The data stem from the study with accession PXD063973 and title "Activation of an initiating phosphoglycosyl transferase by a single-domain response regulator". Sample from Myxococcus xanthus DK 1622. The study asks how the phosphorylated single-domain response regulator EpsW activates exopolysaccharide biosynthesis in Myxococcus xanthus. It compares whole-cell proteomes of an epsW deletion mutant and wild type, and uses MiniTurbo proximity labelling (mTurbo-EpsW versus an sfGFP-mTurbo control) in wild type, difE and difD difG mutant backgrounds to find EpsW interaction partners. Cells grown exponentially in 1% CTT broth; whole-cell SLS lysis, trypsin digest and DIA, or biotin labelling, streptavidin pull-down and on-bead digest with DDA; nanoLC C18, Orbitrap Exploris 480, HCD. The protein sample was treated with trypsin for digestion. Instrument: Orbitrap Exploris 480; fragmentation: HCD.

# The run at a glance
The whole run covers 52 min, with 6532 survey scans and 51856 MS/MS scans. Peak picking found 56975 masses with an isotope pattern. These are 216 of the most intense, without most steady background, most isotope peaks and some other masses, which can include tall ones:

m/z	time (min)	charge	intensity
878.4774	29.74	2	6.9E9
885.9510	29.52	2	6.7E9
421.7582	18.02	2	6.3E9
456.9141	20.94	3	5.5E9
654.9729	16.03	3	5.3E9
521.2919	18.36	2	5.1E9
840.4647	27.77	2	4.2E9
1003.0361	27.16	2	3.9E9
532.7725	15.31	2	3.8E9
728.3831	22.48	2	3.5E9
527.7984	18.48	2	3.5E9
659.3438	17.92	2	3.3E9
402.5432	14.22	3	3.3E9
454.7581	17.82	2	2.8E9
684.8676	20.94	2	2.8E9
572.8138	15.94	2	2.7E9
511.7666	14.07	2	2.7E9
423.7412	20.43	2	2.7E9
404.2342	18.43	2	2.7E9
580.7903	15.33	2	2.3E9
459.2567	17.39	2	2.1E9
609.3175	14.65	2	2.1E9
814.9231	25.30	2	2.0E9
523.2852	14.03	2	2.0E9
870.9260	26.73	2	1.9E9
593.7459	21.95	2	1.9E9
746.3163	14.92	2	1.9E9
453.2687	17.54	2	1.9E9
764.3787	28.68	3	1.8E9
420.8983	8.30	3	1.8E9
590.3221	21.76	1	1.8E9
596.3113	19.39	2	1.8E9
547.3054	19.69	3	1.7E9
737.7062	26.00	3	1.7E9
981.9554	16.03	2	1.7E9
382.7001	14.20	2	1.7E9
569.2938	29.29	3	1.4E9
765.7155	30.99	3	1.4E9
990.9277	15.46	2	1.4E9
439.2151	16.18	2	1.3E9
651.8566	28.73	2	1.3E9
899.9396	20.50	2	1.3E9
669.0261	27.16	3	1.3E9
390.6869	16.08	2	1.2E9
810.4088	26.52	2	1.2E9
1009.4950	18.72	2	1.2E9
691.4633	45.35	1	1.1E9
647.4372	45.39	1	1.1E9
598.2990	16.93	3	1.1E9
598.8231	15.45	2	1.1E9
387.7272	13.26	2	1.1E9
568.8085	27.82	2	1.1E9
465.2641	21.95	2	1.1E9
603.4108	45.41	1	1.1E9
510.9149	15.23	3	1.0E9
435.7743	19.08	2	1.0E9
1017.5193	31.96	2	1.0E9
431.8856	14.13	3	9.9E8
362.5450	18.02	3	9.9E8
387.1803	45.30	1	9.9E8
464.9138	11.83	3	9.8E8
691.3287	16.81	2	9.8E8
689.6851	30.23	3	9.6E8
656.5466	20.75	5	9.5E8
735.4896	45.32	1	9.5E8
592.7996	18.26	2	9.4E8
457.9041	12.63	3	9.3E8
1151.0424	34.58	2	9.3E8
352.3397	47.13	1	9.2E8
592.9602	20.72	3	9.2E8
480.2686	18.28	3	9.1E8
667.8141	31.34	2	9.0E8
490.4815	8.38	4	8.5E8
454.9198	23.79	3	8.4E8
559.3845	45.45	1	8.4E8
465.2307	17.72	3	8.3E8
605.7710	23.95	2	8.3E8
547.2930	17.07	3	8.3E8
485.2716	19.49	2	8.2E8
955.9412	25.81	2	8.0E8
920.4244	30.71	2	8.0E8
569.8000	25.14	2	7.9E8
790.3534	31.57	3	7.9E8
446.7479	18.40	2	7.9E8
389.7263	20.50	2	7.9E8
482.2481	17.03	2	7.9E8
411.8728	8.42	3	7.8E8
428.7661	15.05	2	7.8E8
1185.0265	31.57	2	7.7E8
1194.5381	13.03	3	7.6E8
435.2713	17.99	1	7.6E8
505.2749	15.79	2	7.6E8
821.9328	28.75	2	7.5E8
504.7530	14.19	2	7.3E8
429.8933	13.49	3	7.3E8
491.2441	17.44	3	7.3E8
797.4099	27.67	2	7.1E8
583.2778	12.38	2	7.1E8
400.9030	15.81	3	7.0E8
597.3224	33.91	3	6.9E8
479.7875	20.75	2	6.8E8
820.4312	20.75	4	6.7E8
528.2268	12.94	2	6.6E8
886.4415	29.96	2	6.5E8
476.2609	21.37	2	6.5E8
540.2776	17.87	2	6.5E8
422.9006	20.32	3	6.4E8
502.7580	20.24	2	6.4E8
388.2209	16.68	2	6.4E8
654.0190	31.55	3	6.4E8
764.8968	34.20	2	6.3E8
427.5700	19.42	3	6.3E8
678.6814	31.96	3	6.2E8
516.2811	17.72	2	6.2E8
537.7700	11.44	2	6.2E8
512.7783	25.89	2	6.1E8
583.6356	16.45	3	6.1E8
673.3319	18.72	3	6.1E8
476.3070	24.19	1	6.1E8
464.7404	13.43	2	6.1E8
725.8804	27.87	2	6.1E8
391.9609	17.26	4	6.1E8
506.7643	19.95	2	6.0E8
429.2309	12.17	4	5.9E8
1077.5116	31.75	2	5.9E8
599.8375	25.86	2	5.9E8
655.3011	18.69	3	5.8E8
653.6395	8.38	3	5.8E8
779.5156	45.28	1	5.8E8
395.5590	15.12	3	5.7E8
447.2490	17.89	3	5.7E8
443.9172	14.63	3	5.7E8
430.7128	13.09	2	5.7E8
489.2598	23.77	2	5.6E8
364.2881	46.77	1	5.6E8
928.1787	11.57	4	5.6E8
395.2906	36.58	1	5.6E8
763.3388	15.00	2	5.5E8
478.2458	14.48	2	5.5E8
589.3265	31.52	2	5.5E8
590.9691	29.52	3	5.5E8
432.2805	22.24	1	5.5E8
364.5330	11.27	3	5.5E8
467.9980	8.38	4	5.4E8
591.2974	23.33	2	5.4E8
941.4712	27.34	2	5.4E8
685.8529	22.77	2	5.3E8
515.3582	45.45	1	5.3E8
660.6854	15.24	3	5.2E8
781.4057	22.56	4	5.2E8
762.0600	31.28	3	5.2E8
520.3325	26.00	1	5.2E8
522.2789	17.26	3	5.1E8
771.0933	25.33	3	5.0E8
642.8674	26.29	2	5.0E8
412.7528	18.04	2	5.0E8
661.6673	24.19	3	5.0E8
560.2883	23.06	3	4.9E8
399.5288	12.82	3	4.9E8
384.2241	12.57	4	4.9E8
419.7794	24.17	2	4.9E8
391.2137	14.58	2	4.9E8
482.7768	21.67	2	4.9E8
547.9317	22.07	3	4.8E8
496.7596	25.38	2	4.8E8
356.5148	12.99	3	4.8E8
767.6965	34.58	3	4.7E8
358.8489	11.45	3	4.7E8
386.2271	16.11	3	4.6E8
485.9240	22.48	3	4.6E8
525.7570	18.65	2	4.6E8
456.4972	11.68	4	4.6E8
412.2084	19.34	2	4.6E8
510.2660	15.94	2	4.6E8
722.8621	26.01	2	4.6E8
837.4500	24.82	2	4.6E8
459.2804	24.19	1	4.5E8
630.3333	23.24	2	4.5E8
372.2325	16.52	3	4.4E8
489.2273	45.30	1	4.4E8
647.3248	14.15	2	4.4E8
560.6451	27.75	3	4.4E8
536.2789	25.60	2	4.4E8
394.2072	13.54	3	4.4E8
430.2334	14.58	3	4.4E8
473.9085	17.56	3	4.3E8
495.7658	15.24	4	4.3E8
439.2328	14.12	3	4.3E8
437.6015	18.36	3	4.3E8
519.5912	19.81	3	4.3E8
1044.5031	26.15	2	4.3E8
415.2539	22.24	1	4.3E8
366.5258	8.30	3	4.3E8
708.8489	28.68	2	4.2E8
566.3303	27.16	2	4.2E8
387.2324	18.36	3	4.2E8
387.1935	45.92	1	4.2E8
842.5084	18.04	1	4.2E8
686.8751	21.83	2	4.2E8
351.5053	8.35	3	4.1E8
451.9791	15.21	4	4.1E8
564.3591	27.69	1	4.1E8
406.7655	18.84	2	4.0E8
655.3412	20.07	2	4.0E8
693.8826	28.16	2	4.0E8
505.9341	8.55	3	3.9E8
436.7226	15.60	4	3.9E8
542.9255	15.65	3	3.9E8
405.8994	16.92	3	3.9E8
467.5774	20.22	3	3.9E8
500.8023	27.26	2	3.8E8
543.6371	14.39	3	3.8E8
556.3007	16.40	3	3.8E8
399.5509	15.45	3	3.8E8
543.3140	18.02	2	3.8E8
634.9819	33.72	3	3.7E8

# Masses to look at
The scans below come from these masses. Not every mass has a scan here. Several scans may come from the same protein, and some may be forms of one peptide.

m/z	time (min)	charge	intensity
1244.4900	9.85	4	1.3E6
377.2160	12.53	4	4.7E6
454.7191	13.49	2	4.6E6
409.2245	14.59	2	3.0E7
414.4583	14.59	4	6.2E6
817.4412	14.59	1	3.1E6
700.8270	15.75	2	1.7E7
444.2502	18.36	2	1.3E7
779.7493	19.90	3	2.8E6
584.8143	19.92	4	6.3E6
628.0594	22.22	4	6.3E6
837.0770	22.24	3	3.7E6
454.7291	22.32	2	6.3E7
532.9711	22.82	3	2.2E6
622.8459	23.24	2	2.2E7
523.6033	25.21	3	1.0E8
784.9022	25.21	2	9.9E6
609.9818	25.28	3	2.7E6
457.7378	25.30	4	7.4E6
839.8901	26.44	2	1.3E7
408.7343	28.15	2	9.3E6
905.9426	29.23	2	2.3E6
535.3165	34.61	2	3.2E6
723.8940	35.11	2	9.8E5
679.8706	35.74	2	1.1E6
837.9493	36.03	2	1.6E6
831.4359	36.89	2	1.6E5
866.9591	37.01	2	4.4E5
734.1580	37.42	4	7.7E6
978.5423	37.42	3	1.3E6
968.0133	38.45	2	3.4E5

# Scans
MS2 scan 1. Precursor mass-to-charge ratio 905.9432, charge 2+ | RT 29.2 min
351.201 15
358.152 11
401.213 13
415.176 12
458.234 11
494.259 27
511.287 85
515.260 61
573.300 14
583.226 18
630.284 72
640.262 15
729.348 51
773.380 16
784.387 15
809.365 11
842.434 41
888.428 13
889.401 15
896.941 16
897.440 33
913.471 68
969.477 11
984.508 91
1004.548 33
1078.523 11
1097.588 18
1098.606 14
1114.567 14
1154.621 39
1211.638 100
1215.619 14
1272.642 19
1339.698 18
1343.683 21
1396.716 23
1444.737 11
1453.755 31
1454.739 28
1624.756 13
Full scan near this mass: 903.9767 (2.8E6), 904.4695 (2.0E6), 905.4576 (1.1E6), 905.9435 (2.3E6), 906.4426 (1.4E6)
Peak annotations: 401.213 = y(3) +PER, 458.234 = y(4) +G, 515.260 = y(5) +G, 630.284 = y(6) +D, 729.348 = y(7) +V, 842.434 = y(8) +L, 913.471 = y(9) +A, 984.508 = y(10) +A, 1097.588 = y(11) +L, 1154.621 = y(12) +G, 1211.638 = y(13) +G, 1339.698 = y(14) +Q, 1396.716 = y(15) +G, 1453.755 = y(16) +G, 784.387 = y(17) 2+ +N, 358.152 = b(3) +GWN, 415.176 = b(4) +G, 583.226 = b(6)-NH3, 809.365 = b(9)-H2O, 896.941 = prec-H2O 2+, 897.440 = prec-NH3 2+
Leading candidate: GWNGGQGGLAALVDGGPER (confidence 99%)
Protein: arsenite-transporting ATPase (MXAN_4294, Q1D4F4)

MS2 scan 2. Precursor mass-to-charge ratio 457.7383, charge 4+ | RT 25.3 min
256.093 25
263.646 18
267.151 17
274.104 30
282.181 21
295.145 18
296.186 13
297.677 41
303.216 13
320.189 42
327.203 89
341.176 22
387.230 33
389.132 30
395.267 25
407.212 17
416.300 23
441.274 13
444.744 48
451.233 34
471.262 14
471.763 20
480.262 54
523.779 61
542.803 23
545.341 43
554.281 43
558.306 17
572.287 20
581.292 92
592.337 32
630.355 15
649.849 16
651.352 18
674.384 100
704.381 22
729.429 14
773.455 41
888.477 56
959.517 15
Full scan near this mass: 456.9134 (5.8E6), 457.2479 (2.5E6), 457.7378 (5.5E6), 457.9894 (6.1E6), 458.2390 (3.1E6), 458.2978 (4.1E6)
Peak annotations: 303.216 = y(2) +RK, 416.300 = y(3) +I, 545.341 = y(4) +E, 674.384 = y(5) +E, 773.455 = y(6) +V, 387.230 = y(6) 2+, 888.477 = y(7) +D, 444.744 = y(7) 2+, 959.517 = y(8) +A, 480.262 = y(8) 2+, 523.779 = y(9) 2+ +S, 581.292 = y(10) 2+ +D, 407.212 = b(3) +MKF, 554.281 = b(4) +F, 471.262 = y(8)-H2O 2+, 572.287 = y(10)-H2O 2+, 256.093 = internal DSA-H2O, 267.151 = internal FF-CO, 274.104 = internal DSA, 295.145 = internal FF, 389.132 = internal DSAD
Leading candidate: MKFFIDSADVEEIRK (confidence 99%)
Protein: Probable transaldolase (tal, Q1CZW4)

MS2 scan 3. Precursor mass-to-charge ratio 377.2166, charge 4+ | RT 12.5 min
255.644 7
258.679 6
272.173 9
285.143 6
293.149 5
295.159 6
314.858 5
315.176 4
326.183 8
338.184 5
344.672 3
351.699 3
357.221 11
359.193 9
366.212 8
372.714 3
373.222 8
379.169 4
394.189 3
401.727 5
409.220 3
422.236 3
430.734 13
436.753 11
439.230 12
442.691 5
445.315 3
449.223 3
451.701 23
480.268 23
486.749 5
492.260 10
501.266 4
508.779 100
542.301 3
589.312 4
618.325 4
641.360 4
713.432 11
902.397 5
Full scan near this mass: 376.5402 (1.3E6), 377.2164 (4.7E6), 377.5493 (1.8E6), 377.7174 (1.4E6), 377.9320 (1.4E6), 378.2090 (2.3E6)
Peak annotations: 445.315 = y(4), 258.679 = y(5) 2+ +A, 314.858 = y(9) 3+, 422.236 = y(12) 3+ +ANH, 409.220 = b(4)-H2O, 486.749 = b(9)-H2O 2+, 372.714 = prec-H2O 4+
Leading candidate: QLANHPLTDAGIKK (confidence 50%)
Protein: Probable transaldolase (tal, Q1CZW4), if the peptide is right

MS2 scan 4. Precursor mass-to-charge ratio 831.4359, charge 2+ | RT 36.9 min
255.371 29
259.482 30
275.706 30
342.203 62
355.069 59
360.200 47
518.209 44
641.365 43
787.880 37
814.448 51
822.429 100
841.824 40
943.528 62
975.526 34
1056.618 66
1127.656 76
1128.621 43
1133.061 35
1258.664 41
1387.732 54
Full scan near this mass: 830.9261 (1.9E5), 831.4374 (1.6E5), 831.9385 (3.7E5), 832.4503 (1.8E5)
Peak annotations: 360.200 = y(3) +GQR, 943.528 = y(8), 1056.618 = y(9) +L, 1127.656 = y(10) +A, 1258.664 = y(11) +M, 518.209 = b(4)-NH3, 822.429 = prec-H2O 2+
Leading candidate: QFQMALEEILVGQR (confidence 90%)
Protein: Serine/threonine protein kinase (MXAN_2586, Q1D968)

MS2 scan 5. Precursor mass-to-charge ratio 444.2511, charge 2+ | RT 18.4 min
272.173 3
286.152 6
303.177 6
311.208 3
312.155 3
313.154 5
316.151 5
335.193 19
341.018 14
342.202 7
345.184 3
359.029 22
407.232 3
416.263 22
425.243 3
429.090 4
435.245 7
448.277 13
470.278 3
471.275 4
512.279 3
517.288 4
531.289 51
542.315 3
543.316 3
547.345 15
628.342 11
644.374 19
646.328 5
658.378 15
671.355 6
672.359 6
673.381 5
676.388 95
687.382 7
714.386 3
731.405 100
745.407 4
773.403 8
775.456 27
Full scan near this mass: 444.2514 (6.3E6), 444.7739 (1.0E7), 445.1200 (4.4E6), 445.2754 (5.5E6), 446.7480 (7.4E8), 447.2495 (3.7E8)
Peak annotations: 303.177 = y(2) +QR, 416.263 = y(3) +I, 531.289 = y(4) +D, 644.374 = y(5) +L, 731.405 = y(6) +S, 286.152 = y(2)-NH3, 714.386 = y(6)-NH3, 407.232 = y(7)-NH3 2+, 435.245 = prec-H2O 2+, 316.151 = internal SLD, 342.202 = internal LDI
Leading candidate: GVSLDIQR (confidence 99%)
Protein: Lipoprotein-releasing system ATP-binding protein LolD (lolD, Q1D382)

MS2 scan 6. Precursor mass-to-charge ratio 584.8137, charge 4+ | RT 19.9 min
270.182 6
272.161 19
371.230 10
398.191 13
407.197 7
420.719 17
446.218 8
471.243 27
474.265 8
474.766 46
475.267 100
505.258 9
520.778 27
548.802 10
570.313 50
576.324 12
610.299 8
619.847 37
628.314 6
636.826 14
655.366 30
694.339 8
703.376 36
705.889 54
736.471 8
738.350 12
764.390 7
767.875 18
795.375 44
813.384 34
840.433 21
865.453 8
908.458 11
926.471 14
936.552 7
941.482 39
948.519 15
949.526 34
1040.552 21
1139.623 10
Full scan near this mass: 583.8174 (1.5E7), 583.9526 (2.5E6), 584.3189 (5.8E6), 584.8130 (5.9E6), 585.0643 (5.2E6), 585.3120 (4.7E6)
Peak annotations: 703.376 = y(6), 840.433 = y(7) +H, 420.719 = y(7) 2+, 941.482 = y(8) +T, 471.243 = y(8) 2+, 1040.552 = y(9) +V, 520.778 = y(9) 2+, 1139.623 = y(10) +V, 570.313 = y(10) 2+, 619.847 = y(11) 2+ +V, 655.366 = y(12) 2+ +A, 705.889 = y(13) 2+ +T, 813.384 = b(7), 407.197 = b(7) 2+, 926.471 = b(8) +I, 610.299 = b(5)-H2O, 738.350 = b(6)-H2O, 795.375 = b(7)-H2O, 398.191 = b(7)-H2O 2+, 908.458 = b(8)-H2O, 505.258 = b(9)-H2O 2+, 865.453 = b(16)-H2O 2+, 270.182 = internal AVV, 272.161 = internal GIT, 371.230 = internal TAVV
Leading candidate: EVNREQGITAVVVTHNETLAR (confidence 99%)
Protein: Lipoprotein-releasing system ATP-binding protein LolD (lolD, Q1D382)

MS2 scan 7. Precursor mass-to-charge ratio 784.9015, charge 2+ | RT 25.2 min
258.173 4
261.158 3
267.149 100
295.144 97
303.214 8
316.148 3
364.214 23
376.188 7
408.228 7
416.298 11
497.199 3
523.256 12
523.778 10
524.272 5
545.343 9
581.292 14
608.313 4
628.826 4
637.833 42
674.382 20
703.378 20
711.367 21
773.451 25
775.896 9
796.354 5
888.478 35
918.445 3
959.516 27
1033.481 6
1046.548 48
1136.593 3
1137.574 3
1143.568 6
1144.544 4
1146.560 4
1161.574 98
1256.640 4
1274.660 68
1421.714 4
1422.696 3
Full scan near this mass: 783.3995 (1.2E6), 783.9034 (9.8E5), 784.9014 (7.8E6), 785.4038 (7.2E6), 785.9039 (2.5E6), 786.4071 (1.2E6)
Relative to scan 2, this peptide measures about 259.14 Da lighter. Shared peaks include scan 2's y(3), y(4), y(5), y(6), y(7), y(8), y(9) 2+ and y(10) 2+. Moved by the same mass: that scan's b(4) to 295.144 (b(2) here).
Peak annotations: 303.214 = y(2) +RK, 416.298 = y(3) +I, 545.343 = y(4) +E, 674.382 = y(5) +E, 773.451 = y(6) +V, 888.478 = y(7) +D, 959.516 = y(8) +A, 1046.548 = y(9) +S, 523.778 = y(9) 2+, 1161.574 = y(10) +D, 581.292 = y(10) 2+, 1274.660 = y(11) +I, 637.833 = y(11) 2+, 711.367 = y(12) 2+ +F, 295.144 = b(2) +FF, 408.228 = b(3) +I, 523.256 = b(4) +D, 796.354 = b(7) +SAD, 1422.696 = b(12), 1143.568 = y(10)-H2O, 1144.544 = y(10)-NH3, 1256.640 = y(11)-H2O, 628.826 = y(11)-H2O 2+, 267.149 = a(2), 775.896 = prec-H2O 2+, 261.158 = internal FI, 316.148 = internal IDS, 376.188 = internal FID
Leading candidate: FFIDSADVEEIRK (confidence 99%)
Protein: Probable transaldolase (tal, Q1CZW4)

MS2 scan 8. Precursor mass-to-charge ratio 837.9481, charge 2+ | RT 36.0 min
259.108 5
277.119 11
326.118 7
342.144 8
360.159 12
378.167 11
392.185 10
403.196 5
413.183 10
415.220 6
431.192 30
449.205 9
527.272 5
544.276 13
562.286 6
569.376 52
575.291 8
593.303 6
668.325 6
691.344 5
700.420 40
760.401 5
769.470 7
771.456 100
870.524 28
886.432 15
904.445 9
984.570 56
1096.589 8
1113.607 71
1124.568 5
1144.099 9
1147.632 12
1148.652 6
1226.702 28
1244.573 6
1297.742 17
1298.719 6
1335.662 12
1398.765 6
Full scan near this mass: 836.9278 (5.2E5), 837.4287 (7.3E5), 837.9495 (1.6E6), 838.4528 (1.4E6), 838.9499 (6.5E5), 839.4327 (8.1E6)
Peak annotations: 569.376 = y(5), 700.420 = y(6) +M, 771.456 = y(7) +A, 870.524 = y(8) +V, 984.570 = y(9) +N, 1113.607 = y(10) +E, 1226.702 = y(11) +L, 1297.742 = y(12) +A, 1398.765 = y(13) +T, 277.119 = b(2) +EF, 378.167 = b(3) +T, 449.205 = b(4) +A, 562.286 = b(5) +L, 904.445 = b(8) +ENV, 1096.589 = y(10)-NH3, 259.108 = b(2)-H2O, 360.159 = b(3)-H2O, 431.192 = b(4)-H2O, 544.276 = b(5)-H2O, 886.432 = b(8)-H2O, 415.220 = internal TALE
Leading candidate: EFTALENVAMPALIR (confidence 99%)
Protein: Lipoprotein-releasing system ATP-binding protein LolD (lolD, Q1D382)

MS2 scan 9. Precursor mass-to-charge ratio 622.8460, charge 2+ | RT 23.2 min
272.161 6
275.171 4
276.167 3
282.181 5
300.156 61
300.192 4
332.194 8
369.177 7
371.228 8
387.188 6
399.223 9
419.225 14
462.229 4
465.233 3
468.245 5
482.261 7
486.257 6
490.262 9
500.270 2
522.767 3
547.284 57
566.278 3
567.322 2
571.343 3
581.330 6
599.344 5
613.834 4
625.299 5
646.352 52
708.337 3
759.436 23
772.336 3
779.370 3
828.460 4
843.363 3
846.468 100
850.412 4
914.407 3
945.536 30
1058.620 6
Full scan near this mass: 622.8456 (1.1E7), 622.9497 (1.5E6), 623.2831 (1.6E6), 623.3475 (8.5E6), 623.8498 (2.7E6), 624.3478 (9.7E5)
Peak annotations: 275.171 = y(3) +AGK, 332.194 = y(4) +G, 419.225 = y(5) +S, 490.262 = y(6) +A, 547.284 = y(7) +G, 646.352 = y(8) +V, 759.436 = y(9) +L, 846.468 = y(10) +S, 945.536 = y(11) +V, 1058.620 = y(12) +L, 300.156 = b(3) +GEL, 399.223 = b(4) +V, 486.257 = b(5) +S, 599.344 = b(6) +L, 828.460 = y(10)-H2O, 468.245 = b(5)-H2O, 581.330 = b(6)-H2O, 272.161 = a(3), 371.228 = a(4), 571.343 = a(6), 282.181 = internal LVS-H2O, 300.192 = internal LVS
Leading candidate: GELVSLVGASGAGK (confidence 99%)
Protein: Lipoprotein-releasing system ATP-binding protein LolD (lolD, Q1D382)

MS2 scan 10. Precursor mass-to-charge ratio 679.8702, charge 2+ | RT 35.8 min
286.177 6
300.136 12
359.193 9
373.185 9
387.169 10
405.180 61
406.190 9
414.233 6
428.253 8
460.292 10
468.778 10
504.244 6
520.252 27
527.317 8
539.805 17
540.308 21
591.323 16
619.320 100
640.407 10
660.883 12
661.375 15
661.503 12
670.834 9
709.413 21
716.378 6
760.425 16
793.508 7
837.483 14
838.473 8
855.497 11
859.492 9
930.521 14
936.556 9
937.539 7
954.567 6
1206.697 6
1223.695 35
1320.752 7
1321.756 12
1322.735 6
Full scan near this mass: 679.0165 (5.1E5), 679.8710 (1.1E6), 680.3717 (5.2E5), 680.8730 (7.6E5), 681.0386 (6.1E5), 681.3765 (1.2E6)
Peak annotations: 405.180 = y(4), 504.244 = y(5) +V, 286.177 = b(3) +TAL, 414.233 = b(4) +Q, 527.317 = b(5) +L, 640.407 = b(6) +L, 855.497 = b(8) +NT, 954.567 = b(9) +V, 387.169 = y(4)-H2O, 837.483 = b(8)-H2O, 838.473 = b(8)-NH3, 936.556 = b(9)-H2O, 937.539 = b(9)-NH3, 300.136 = internal PAM, 428.253 = internal LNTV
Leading candidate: TALQLLNTVPAMS (confidence 99%)
Protein: arsenite-transporting ATPase (MXAN_4294, Q1D4F4)

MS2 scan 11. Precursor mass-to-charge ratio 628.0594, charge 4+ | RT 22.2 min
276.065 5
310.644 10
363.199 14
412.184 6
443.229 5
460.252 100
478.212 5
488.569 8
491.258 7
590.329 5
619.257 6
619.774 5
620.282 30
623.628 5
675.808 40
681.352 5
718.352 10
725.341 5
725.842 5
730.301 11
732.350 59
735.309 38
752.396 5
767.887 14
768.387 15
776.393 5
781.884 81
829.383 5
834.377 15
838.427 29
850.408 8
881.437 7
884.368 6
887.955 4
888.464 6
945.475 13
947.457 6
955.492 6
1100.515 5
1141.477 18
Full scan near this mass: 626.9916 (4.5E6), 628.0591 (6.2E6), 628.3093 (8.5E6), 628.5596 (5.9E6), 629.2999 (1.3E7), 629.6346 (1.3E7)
Peak annotations: 363.199 = y(3) +STR, 460.252 = y(4) +P, 620.282 = y(5) +C[+57.0215], 310.644 = y(5) 2+, 735.309 = y(6) +D, 834.377 = y(7) +V, 947.457 = y(8) +I, 675.808 = b(11) 2+, 732.350 = b(12) 2+ +L, 488.569 = b(12) 3+, 781.884 = b(13) 2+ +V, 838.427 = b(14) 2+ +I, 887.955 = b(15) 2+ +V, 945.475 = b(16) 2+ +D, 443.229 = y(4)-NH3, 276.065 = internal DC[+57.0215], 888.464 = b(15) 2+ iso1
Leading candidate: LGEYLHEQQHDLVIVDC[+57.0215]PSTR (confidence 90%)
Protein: arsenite-transporting ATPase (MXAN_4294, Q1D4F4)

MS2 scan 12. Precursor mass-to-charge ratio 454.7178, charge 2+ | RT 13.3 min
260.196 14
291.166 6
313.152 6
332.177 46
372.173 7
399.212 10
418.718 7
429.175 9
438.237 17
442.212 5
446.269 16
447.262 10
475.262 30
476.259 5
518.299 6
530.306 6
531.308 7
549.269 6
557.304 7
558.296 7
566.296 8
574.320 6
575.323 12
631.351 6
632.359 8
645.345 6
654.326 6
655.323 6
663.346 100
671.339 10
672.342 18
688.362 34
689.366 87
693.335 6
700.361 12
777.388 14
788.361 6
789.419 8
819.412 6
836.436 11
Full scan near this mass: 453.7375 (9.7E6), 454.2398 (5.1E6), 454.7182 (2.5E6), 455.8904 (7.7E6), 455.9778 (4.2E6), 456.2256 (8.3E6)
Peak annotations: 438.237 = y(4), 566.296 = y(5) +Q, 663.346 = y(6) +P, 332.177 = y(6) 2+, 777.388 = y(7) +N, 549.269 = y(5)-NH3, 313.152 = internal PQS
Leading candidate: MNPQSFGK (confidence 99%)
Protein: Serine/threonine protein kinase (MXAN_2586, Q1D968)

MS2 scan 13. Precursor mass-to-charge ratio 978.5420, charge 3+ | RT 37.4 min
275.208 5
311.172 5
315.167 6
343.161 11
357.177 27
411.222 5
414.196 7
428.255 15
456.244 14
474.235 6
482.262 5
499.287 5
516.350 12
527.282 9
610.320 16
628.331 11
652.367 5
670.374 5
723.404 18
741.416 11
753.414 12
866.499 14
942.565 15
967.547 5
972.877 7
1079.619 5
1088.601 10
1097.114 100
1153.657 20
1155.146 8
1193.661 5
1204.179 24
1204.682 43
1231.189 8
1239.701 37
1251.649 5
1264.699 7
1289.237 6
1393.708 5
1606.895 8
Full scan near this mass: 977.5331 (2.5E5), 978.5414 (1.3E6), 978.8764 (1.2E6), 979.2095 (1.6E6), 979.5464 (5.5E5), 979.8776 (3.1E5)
Peak annotations: 275.208 = y(2) +KK, 516.350 = y(5) +AGI, 942.565 = y(9), 1079.619 = y(10) +H, 1193.661 = y(11) +N, 1264.699 = y(12) +A, 753.414 = y(14) 2+ +QL, 1606.895 = y(15) +T, 1097.114 = y(20) 2+, 1153.657 = y(21) 2+ +L, 1204.179 = y(22) 2+ +T, 1239.701 = y(23) 2+ +A, 1289.237 = y(24) 2+ +V, 357.177 = b(4), 456.244 = b(5) +V, 527.282 = b(6) +A, 628.331 = b(7) +T, 741.416 = b(8) +L, 1088.601 = y(20)-NH3 2+, 1231.189 = y(23)-NH3 2+, 610.320 = b(7)-H2O, 723.404 = b(8)-H2O, 499.287 = a(6), 972.877 = prec-NH3 3+, 343.161 = internal GADV, 474.235 = internal PYNV, 1204.682 = y(22) 2+ iso1
Leading candidate: LGADVATLPYNVITQLANHPLTDAGIKK (confidence 90%)
Protein: Probable transaldolase (tal, Q1CZW4)

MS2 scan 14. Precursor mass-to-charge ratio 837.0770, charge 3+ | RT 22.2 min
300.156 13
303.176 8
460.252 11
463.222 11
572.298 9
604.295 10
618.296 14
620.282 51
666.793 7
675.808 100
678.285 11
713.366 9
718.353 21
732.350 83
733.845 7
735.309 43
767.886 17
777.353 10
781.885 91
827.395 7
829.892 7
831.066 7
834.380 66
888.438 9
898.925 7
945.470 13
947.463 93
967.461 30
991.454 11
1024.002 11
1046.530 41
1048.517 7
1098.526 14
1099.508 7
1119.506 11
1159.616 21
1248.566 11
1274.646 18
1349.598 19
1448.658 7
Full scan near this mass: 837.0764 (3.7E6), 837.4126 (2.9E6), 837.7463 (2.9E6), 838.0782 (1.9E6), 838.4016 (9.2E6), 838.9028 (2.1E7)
Same neutral mass as scan 11, in a different charge state and at about the same time. The peaks in common include that scan's b(12) 2+, b(13) 2+, b(16) 2+, y(4), y(5), y(6), y(7) and y(8).
Peak annotations: 460.252 = y(4), 620.282 = y(5) +C[+57.0215], 735.309 = y(6) +D, 834.380 = y(7) +V, 947.463 = y(8) +I, 1046.530 = y(9) +V, 1159.616 = y(10) +L, 1274.646 = y(11) +D, 898.925 = y(15) 2+, 967.461 = y(16) 2+ +H, 1024.002 = y(17) 2+ +L, 300.156 = b(3) +LGE, 463.222 = b(4) +Y, 713.366 = b(6) +LH, 1098.526 = b(9) +EQQ, 618.296 = b(10) 2+ +H, 675.808 = b(11) 2+ +D, 732.350 = b(12) 2+ +L, 781.885 = b(13) 2+ +V, 945.470 = b(16) 2+ +IVD, 831.066 = prec-H2O 3+
Leading candidate: LGEYLHEQQHDLVIVDC[+57.0215]PSTR (confidence 99%)
Protein: arsenite-transporting ATPase (MXAN_4294, Q1D4F4)

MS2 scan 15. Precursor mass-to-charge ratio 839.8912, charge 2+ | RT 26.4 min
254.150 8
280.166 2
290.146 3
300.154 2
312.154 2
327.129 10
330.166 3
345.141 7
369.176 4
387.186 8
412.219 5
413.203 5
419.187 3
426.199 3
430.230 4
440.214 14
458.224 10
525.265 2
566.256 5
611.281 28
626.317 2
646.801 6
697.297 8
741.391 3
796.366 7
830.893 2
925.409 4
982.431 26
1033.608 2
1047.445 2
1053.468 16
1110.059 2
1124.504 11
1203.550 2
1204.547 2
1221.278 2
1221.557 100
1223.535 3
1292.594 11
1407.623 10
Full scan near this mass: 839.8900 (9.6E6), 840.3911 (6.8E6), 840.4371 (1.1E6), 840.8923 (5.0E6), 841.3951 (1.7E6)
Peak annotations: 290.146 = y(2) +DR, 419.187 = y(3) +E, 566.256 = y(4) +F, 697.297 = y(5) +M, 796.366 = y(6) +V, 925.409 = y(7) +E, 982.431 = y(8) +G, 1053.468 = y(9) +A, 1124.504 = y(10) +A, 1221.557 = y(11) +P, 611.281 = y(11) 2+, 1292.594 = y(12) +A, 646.801 = y(12) 2+, 1407.623 = y(13) +D, 387.186 = b(4), 458.224 = b(5) +A, 626.317 = b(7) +PA, 1203.550 = y(11)-H2O, 254.150 = b(3)-H2O, 369.176 = b(4)-H2O, 440.214 = b(5)-H2O, 430.230 = a(5), 830.893 = prec-H2O 2+, 300.154 = internal LDA, 312.154 = internal TLD-H2O, 330.166 = internal TLD, 426.199 = internal PAAGE, 525.265 = internal PAAGEV, 1204.547 = y(11)-H2O iso1
Leading candidate: GTLDAPAAGEVMFEDR (confidence 99%)
Protein: Lipoprotein-releasing system ATP-binding protein LolD (lolD, Q1D382)

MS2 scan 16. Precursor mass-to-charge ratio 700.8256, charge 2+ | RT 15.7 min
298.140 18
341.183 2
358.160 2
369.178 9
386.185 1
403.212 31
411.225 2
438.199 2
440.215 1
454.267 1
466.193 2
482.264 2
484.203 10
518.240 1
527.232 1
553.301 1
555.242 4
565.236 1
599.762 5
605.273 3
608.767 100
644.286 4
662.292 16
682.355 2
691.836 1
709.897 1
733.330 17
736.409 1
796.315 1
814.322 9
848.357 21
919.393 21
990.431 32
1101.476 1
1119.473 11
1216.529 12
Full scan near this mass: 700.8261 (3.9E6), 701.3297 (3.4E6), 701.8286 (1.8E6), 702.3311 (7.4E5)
Peak annotations: 403.212 = y(3) +PMR, 518.240 = y(4) +D, 605.273 = y(5) +S, 662.292 = y(6) +G, 733.330 = y(7) +A, 848.357 = y(8) +D, 919.393 = y(9) +A, 990.431 = y(10) +A, 1119.473 = y(11) +E, 1216.529 = y(12) +P, 608.767 = y(12) 2+, 644.286 = y(13) 2+ +A, 411.225 = b(4), 482.264 = b(5) +A, 553.301 = b(6) +A, 386.185 = y(3)-NH3, 358.160 = y(7)-H2O 2+, 599.762 = y(12)-H2O 2+, 454.267 = a(5), 298.140 = internal APE, 369.178 = internal APEA, 484.203 = internal PEAAD, 555.242 = internal PEAADA
Leading candidate: LAPEAADAGSDPMR (confidence 99%)
Protein: arsenite-transporting ATPase (MXAN_4294, Q1D4F4)

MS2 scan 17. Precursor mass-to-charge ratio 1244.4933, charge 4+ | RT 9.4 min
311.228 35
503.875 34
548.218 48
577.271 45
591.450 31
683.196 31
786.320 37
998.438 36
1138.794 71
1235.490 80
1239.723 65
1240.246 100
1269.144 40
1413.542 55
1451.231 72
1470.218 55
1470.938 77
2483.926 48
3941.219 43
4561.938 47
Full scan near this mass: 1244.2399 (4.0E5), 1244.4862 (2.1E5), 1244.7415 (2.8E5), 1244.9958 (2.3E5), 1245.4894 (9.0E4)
Peak annotations: no assignments
Leading candidate: no peptide assigned

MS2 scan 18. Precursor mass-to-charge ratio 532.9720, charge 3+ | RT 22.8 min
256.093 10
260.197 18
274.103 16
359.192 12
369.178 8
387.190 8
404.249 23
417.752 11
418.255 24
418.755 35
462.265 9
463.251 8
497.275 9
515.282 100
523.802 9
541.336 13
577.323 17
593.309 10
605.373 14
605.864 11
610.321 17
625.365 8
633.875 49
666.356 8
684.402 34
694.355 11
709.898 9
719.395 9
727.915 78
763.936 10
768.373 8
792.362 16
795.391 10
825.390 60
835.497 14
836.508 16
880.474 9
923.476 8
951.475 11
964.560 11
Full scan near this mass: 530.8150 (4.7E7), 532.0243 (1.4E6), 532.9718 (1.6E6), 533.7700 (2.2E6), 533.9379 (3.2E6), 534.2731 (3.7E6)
Peak annotations: 541.336 = y(9) 2+, 605.373 = y(10) 2+ +Q, 633.875 = y(11) 2+ +G, 684.402 = y(12) 2+ +T, 727.915 = y(13) 2+ +S, 625.365 = y(11)-NH3 2+, 719.395 = y(13)-NH3 2+
Leading candidate: AASTGQWVARPLAIR (confidence 90%)
Protein: Serine/threonine protein kinase (MXAN_2586, Q1D968)

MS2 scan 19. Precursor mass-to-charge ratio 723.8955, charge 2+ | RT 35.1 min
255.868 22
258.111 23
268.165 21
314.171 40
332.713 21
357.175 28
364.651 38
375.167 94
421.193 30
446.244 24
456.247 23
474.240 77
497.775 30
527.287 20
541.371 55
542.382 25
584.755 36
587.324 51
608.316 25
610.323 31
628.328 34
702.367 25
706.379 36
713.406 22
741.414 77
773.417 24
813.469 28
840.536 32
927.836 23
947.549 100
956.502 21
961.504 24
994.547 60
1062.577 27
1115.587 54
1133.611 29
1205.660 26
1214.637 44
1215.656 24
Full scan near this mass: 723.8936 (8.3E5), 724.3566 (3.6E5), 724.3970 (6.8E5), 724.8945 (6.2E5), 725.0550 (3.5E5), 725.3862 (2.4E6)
Relative to scan 13, the neutral mass is about 1486.83 Da lighter. Recurring here: that scan's b(4), b(5), b(6), b(7) and b(8).
Peak annotations: 706.379 = y(6), 1205.660 = y(11), 357.175 = b(4), 456.247 = b(5) +V, 527.287 = b(6) +A, 628.328 = b(7) +T, 741.414 = b(8) +L, 1115.587 = b(11) +PYN, 1214.637 = b(12) +V, 610.323 = b(7)-H2O, 375.167 = internal PYN, 587.324 = internal PYNVI
Leading candidate: LGADVATLPYNVIT (confidence 99%)
Protein: Probable transaldolase (tal, Q1CZW4)

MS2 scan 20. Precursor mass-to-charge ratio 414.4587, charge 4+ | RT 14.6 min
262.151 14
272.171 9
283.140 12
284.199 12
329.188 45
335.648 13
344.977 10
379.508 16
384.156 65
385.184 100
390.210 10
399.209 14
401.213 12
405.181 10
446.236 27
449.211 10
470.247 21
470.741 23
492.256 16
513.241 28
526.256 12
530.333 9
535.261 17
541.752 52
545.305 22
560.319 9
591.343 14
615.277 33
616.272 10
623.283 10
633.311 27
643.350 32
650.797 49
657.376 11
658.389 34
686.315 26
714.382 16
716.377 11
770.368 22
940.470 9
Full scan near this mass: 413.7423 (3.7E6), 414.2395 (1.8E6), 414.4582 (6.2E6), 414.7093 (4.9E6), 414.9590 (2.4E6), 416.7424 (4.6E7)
Peak annotations: 262.151 = y(2) +SR, 399.209 = y(3) +H, 470.247 = y(4) +A, 633.311 = y(5) +Y, 770.368 = y(6) +H, 940.470 = y(8) +GL, 470.741 = y(8) 2+, 535.261 = y(9) 2+ +E, 615.277 = y(10) 2+ +C[+57.0215], 650.797 = y(11) 2+ +A, 686.315 = y(12) 2+ +A, 284.199 = b(3) +IVA, 526.256 = y(9)-H2O 2+
Leading candidate: IVAAAC[+57.0215]EGLHYAHSR (confidence 99%)
Protein: Serine/threonine protein kinase (MXAN_2586, Q1D968)

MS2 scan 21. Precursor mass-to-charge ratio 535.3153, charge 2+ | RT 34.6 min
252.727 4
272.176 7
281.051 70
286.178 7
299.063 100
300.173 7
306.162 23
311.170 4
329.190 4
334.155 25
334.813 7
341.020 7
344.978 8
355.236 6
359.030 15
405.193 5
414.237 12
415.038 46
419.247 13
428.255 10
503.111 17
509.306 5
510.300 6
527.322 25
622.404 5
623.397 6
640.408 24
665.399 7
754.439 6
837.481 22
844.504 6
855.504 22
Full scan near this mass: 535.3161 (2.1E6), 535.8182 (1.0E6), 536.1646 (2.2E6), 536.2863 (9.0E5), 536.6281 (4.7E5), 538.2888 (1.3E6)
Against scan 10, this peptide measures about 289.11 Da lighter. The peaks in common include scan 10's b(3), b(4), b(5), b(6) and b(8).
Peak annotations: 286.178 = b(3) +TAL, 414.237 = b(4) +Q, 527.322 = b(5) +L, 640.408 = b(6) +L, 855.504 = b(8) +NT, 509.306 = b(5)-H2O, 510.300 = b(5)-NH3, 837.481 = b(8)-H2O, 355.236 = internal LQL, 428.255 = internal LNTV
Leading candidate: TALQLLNTVP (confidence 99%)
Protein: arsenite-transporting ATPase (MXAN_4294, Q1D4F4)

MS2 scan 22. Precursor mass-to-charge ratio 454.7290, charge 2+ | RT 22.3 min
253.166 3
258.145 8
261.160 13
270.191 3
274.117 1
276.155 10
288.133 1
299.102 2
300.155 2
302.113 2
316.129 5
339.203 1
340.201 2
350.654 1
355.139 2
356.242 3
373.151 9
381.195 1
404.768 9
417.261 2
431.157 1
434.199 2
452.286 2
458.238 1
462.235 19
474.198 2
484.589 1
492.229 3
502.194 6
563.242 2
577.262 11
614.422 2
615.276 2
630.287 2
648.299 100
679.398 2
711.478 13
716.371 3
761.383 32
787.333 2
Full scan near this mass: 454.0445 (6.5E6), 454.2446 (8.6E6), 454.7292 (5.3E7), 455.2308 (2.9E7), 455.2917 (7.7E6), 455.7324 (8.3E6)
Peak annotations: 276.155 = y(2) +EK, 462.235 = y(3) +W, 577.262 = y(4) +D, 648.299 = y(5) +A, 761.383 = y(6) +L, 381.195 = y(6) 2+, 261.160 = b(2) +FL, 258.145 = y(2)-H2O, 630.287 = y(5)-H2O, 274.117 = internal DW-CO, 288.133 = internal WE-CO, 300.155 = internal LAD, 302.113 = internal DW, 316.129 = internal WE, 373.151 = internal ADW, 431.157 = internal DWE, 502.194 = internal ADWE
Leading candidate: FLADWEK (confidence 99%)
Protein: Probable transaldolase (tal, Q1CZW4)
Another precursor seems to contribute: IRFPSDVGLGIKPVSHEGSDR, 5+, precursor 454.04. Ions: 270.191 = b(2), 417.261 = b(3), 434.199 = y(4), 563.242 = y(5), 716.371 = b(6), 787.333 = y(7)

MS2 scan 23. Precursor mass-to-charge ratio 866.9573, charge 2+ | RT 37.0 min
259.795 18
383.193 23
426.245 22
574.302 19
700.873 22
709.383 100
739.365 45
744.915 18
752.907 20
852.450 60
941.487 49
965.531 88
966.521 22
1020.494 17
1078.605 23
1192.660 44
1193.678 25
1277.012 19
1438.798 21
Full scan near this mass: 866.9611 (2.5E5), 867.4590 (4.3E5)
Peak annotations: 739.365 = y(7), 852.450 = y(8) +I, 965.531 = y(9) +L, 1078.605 = y(10) +I, 1192.660 = y(11) +N, 709.383 = y(13) 2+ +PQ, 752.907 = y(14) 2+ +S, 700.873 = y(13)-NH3 2+
Leading candidate: DISPQNILISFDGSVK (confidence 90%)
Protein: Serine/threonine protein kinase (MXAN_2586, Q1D968)

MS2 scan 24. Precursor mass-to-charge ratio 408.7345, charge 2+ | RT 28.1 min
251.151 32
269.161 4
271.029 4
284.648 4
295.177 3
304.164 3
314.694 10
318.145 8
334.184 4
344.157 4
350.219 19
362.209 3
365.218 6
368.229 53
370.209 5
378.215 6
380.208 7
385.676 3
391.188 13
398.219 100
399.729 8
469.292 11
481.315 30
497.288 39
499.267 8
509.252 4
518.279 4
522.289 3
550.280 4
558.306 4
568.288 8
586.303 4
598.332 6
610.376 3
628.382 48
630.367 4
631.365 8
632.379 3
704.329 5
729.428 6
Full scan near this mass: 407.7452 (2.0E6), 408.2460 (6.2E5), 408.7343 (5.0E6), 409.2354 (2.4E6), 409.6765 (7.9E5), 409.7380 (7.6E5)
Peak annotations: 368.229 = y(3) +HVL, 481.315 = y(4) +L, 628.382 = y(5) +F, 314.694 = y(5) 2+, 729.428 = y(6) +T, 365.218 = y(6) 2+, 586.303 = b(5), 350.219 = y(3)-H2O, 318.145 = b(3)-H2O, 568.288 = b(5)-H2O, 284.648 = b(5)-H2O 2+, 334.184 = b(6)-H2O 2+, 558.306 = a(5), 399.729 = prec-H2O 2+, 362.209 = internal TFL, 398.219 = internal FLH, 497.288 = internal FLHV, 499.267 = internal TFLH
Leading candidate: STFLHVL (confidence 99%)
Protein: Lipoprotein-releasing system ATP-binding protein LolD (lolD, Q1D382)

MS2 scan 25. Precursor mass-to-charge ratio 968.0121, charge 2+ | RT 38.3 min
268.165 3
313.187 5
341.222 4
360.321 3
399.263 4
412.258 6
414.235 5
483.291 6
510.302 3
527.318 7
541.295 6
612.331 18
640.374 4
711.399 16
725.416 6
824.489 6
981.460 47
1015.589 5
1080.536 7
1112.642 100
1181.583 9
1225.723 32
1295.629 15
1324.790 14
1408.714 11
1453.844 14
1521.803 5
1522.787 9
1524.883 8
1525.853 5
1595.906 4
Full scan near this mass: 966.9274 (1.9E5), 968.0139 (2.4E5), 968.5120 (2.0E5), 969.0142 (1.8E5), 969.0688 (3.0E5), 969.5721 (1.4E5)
Compared with scan 10, this peptide measures about 576.28 Da heavier. Shared peaks include that scan's b(4) and b(5). Shifted by that mass: that scan's y(4) to 981.460 (y(8) here), y(5) to 1080.536 (y(9) here).
Peak annotations: 981.460 = y(8), 1080.536 = y(9) +V, 1181.583 = y(10) +T, 1295.629 = y(11) +N, 1408.714 = y(12) +L, 1521.803 = y(13) +L, 414.235 = b(4), 527.318 = b(5) +L, 268.165 = b(3)-H2O, 510.302 = b(5)-NH3, 313.187 = internal ALQ
Leading candidate: TALQLLNTVPAMSWYAR (confidence 90%)
Protein: arsenite-transporting ATPase (MXAN_4294, Q1D4F4)
Another precursor seems to contribute: GLVAAAEVLPGSVSLGNLIR, 2+, precursor 968.57. Ions: 341.222 = b(4), 412.258 = b(5), 824.489 = b(9), 1015.589 = y(10), 1112.642 = y(11), 1453.844 = y(14), 1524.883 = y(15)

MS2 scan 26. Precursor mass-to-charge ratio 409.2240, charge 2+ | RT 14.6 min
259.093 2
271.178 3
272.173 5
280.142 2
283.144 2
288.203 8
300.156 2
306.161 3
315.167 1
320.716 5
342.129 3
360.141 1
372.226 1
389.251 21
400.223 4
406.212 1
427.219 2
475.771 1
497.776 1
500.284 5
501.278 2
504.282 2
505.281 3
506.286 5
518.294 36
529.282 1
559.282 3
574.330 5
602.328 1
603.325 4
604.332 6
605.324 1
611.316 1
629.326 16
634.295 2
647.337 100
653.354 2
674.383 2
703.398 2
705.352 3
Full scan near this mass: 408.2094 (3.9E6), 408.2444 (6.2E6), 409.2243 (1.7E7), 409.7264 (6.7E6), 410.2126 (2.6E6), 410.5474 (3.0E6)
Peak annotations: 288.203 = y(2) +IR, 389.251 = y(3) +T, 518.294 = y(4) +E, 647.337 = y(5) +E, 300.156 = b(3) +GLE, 271.178 = y(2)-NH3, 372.226 = y(3)-NH3, 500.284 = y(4)-H2O, 629.326 = y(5)-H2O, 315.167 = y(5)-H2O 2+, 400.223 = prec-H2O 2+, 259.093 = internal EE, 342.129 = internal EET-H2O, 360.141 = internal EET
Leading candidate: GLEETIR (confidence 85%)
Protein: Probable transaldolase (tal, Q1CZW4)

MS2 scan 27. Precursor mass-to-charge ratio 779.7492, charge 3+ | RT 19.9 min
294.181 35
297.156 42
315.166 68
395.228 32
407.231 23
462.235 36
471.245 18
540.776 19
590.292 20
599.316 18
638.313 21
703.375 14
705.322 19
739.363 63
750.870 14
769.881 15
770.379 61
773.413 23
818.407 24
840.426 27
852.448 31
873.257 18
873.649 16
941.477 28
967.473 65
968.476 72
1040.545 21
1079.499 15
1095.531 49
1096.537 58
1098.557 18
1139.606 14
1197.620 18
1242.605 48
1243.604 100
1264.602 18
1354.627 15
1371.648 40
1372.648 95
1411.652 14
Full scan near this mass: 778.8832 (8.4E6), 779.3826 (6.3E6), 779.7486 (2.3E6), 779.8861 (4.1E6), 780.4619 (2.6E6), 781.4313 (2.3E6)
Peak annotations: 703.375 = y(6), 840.426 = y(7) +H, 941.477 = y(8) +T, 471.245 = y(8) 2+, 1040.545 = y(9) +V, 1139.606 = y(10) +V, 1098.557 = b(10), 1197.620 = b(11) +V, 599.316 = b(11) 2+, 462.235 = y(8)-H2O 2+, 540.776 = b(10)-H2O 2+, 315.166 = a(3), 773.413 = prec-H2O 3+
Leading candidate: EVNREQGITAVVVTHNETLAR via the M+1 peak (confidence 90%)
Protein: Lipoprotein-releasing system ATP-binding protein LolD (lolD, Q1D382)

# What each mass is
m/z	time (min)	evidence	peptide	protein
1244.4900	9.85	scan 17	unlabelled	-
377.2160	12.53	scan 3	QLANHPLTDAGIKK (uncertain)	tal, if the peptide is right
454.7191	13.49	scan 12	MNPQSFGK	Serine/threonine protein kinase (Q1D968)
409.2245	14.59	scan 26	GLEETIR	tal
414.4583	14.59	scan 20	IVAAAC[+57.0215]EGLHYAHSR	Serine/threonine protein kinase (Q1D968)
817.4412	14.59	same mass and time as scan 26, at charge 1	GLEETIR	tal
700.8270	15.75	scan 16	LAPEAADAGSDPMR	arsenite-transporting ATPase (Q1D4F4)
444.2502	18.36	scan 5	GVSLDIQR	lolD
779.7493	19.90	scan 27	EVNREQGITAVVVTHNETLAR via the M+1 peak	lolD
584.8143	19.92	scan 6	EVNREQGITAVVVTHNETLAR	lolD
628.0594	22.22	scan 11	LGEYLHEQQHDLVIVDC[+57.0215]PSTR	arsenite-transporting ATPase (Q1D4F4)
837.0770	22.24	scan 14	LGEYLHEQQHDLVIVDC[+57.0215]PSTR	arsenite-transporting ATPase (Q1D4F4)
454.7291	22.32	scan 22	FLADWEK	tal
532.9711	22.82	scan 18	AASTGQWVARPLAIR	Serine/threonine protein kinase (Q1D968)
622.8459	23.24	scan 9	GELVSLVGASGAGK	lolD
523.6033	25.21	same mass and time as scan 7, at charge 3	FFIDSADVEEIRK	tal
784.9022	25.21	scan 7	FFIDSADVEEIRK	tal
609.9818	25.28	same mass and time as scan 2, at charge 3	MKFFIDSADVEEIRK	tal
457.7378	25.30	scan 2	MKFFIDSADVEEIRK	tal
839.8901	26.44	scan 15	GTLDAPAAGEVMFEDR	lolD
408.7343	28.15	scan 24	STFLHVL	lolD
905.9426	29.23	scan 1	GWNGGQGGLAALVDGGPER	arsenite-transporting ATPase (Q1D4F4)
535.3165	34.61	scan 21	TALQLLNTVP	arsenite-transporting ATPase (Q1D4F4)
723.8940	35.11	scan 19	LGADVATLPYNVIT	tal
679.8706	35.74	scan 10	TALQLLNTVPAMS	arsenite-transporting ATPase (Q1D4F4)
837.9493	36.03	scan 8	EFTALENVAMPALIR	lolD
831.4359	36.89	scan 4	QFQMALEEILVGQR	Serine/threonine protein kinase (Q1D968)
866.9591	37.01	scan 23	DISPQNILISFDGSVK	Serine/threonine protein kinase (Q1D968)
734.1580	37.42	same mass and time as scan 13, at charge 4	LGADVATLPYNVITQLANHPLTDAGIKK	tal
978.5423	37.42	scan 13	LGADVATLPYNVITQLANHPLTDAGIKK	tal
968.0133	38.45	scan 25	TALQLLNTVPAMSWYAR	arsenite-transporting ATPase (Q1D4F4)

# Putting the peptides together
- Scans 1, 10, 11, 14, 16, 21 and 25: 6 peptides of arsenite-transporting ATPase (MXAN_4294, Q1D4F4). These scans cover residues 83-101, 122-159 and 242-255 of its 387 residues.
- Scans 2, 7, 13, 19, 22 and 26: 6 peptides of Probable transaldolase (tal, Q1CZW4). These scans cover residues 1-15, 38-44 and 178-212 of its 223 residues. Scan 3 may belong here too.
- Scans 4, 12, 18, 20 and 23: 5 peptides of Serine/threonine protein kinase (MXAN_2586, Q1D968). These scans cover residues 1-8, 104-133, 147-162 and 274-287 of its 762 residues.
- Scans 5, 6, 8, 9, 15, 24 and 27: 6 peptides of Lipoprotein-releasing system ATP-binding protein LolD (lolD, Q1D382). These scans cover residues 25-69, 99-113 and 188-208 of its 224 residues.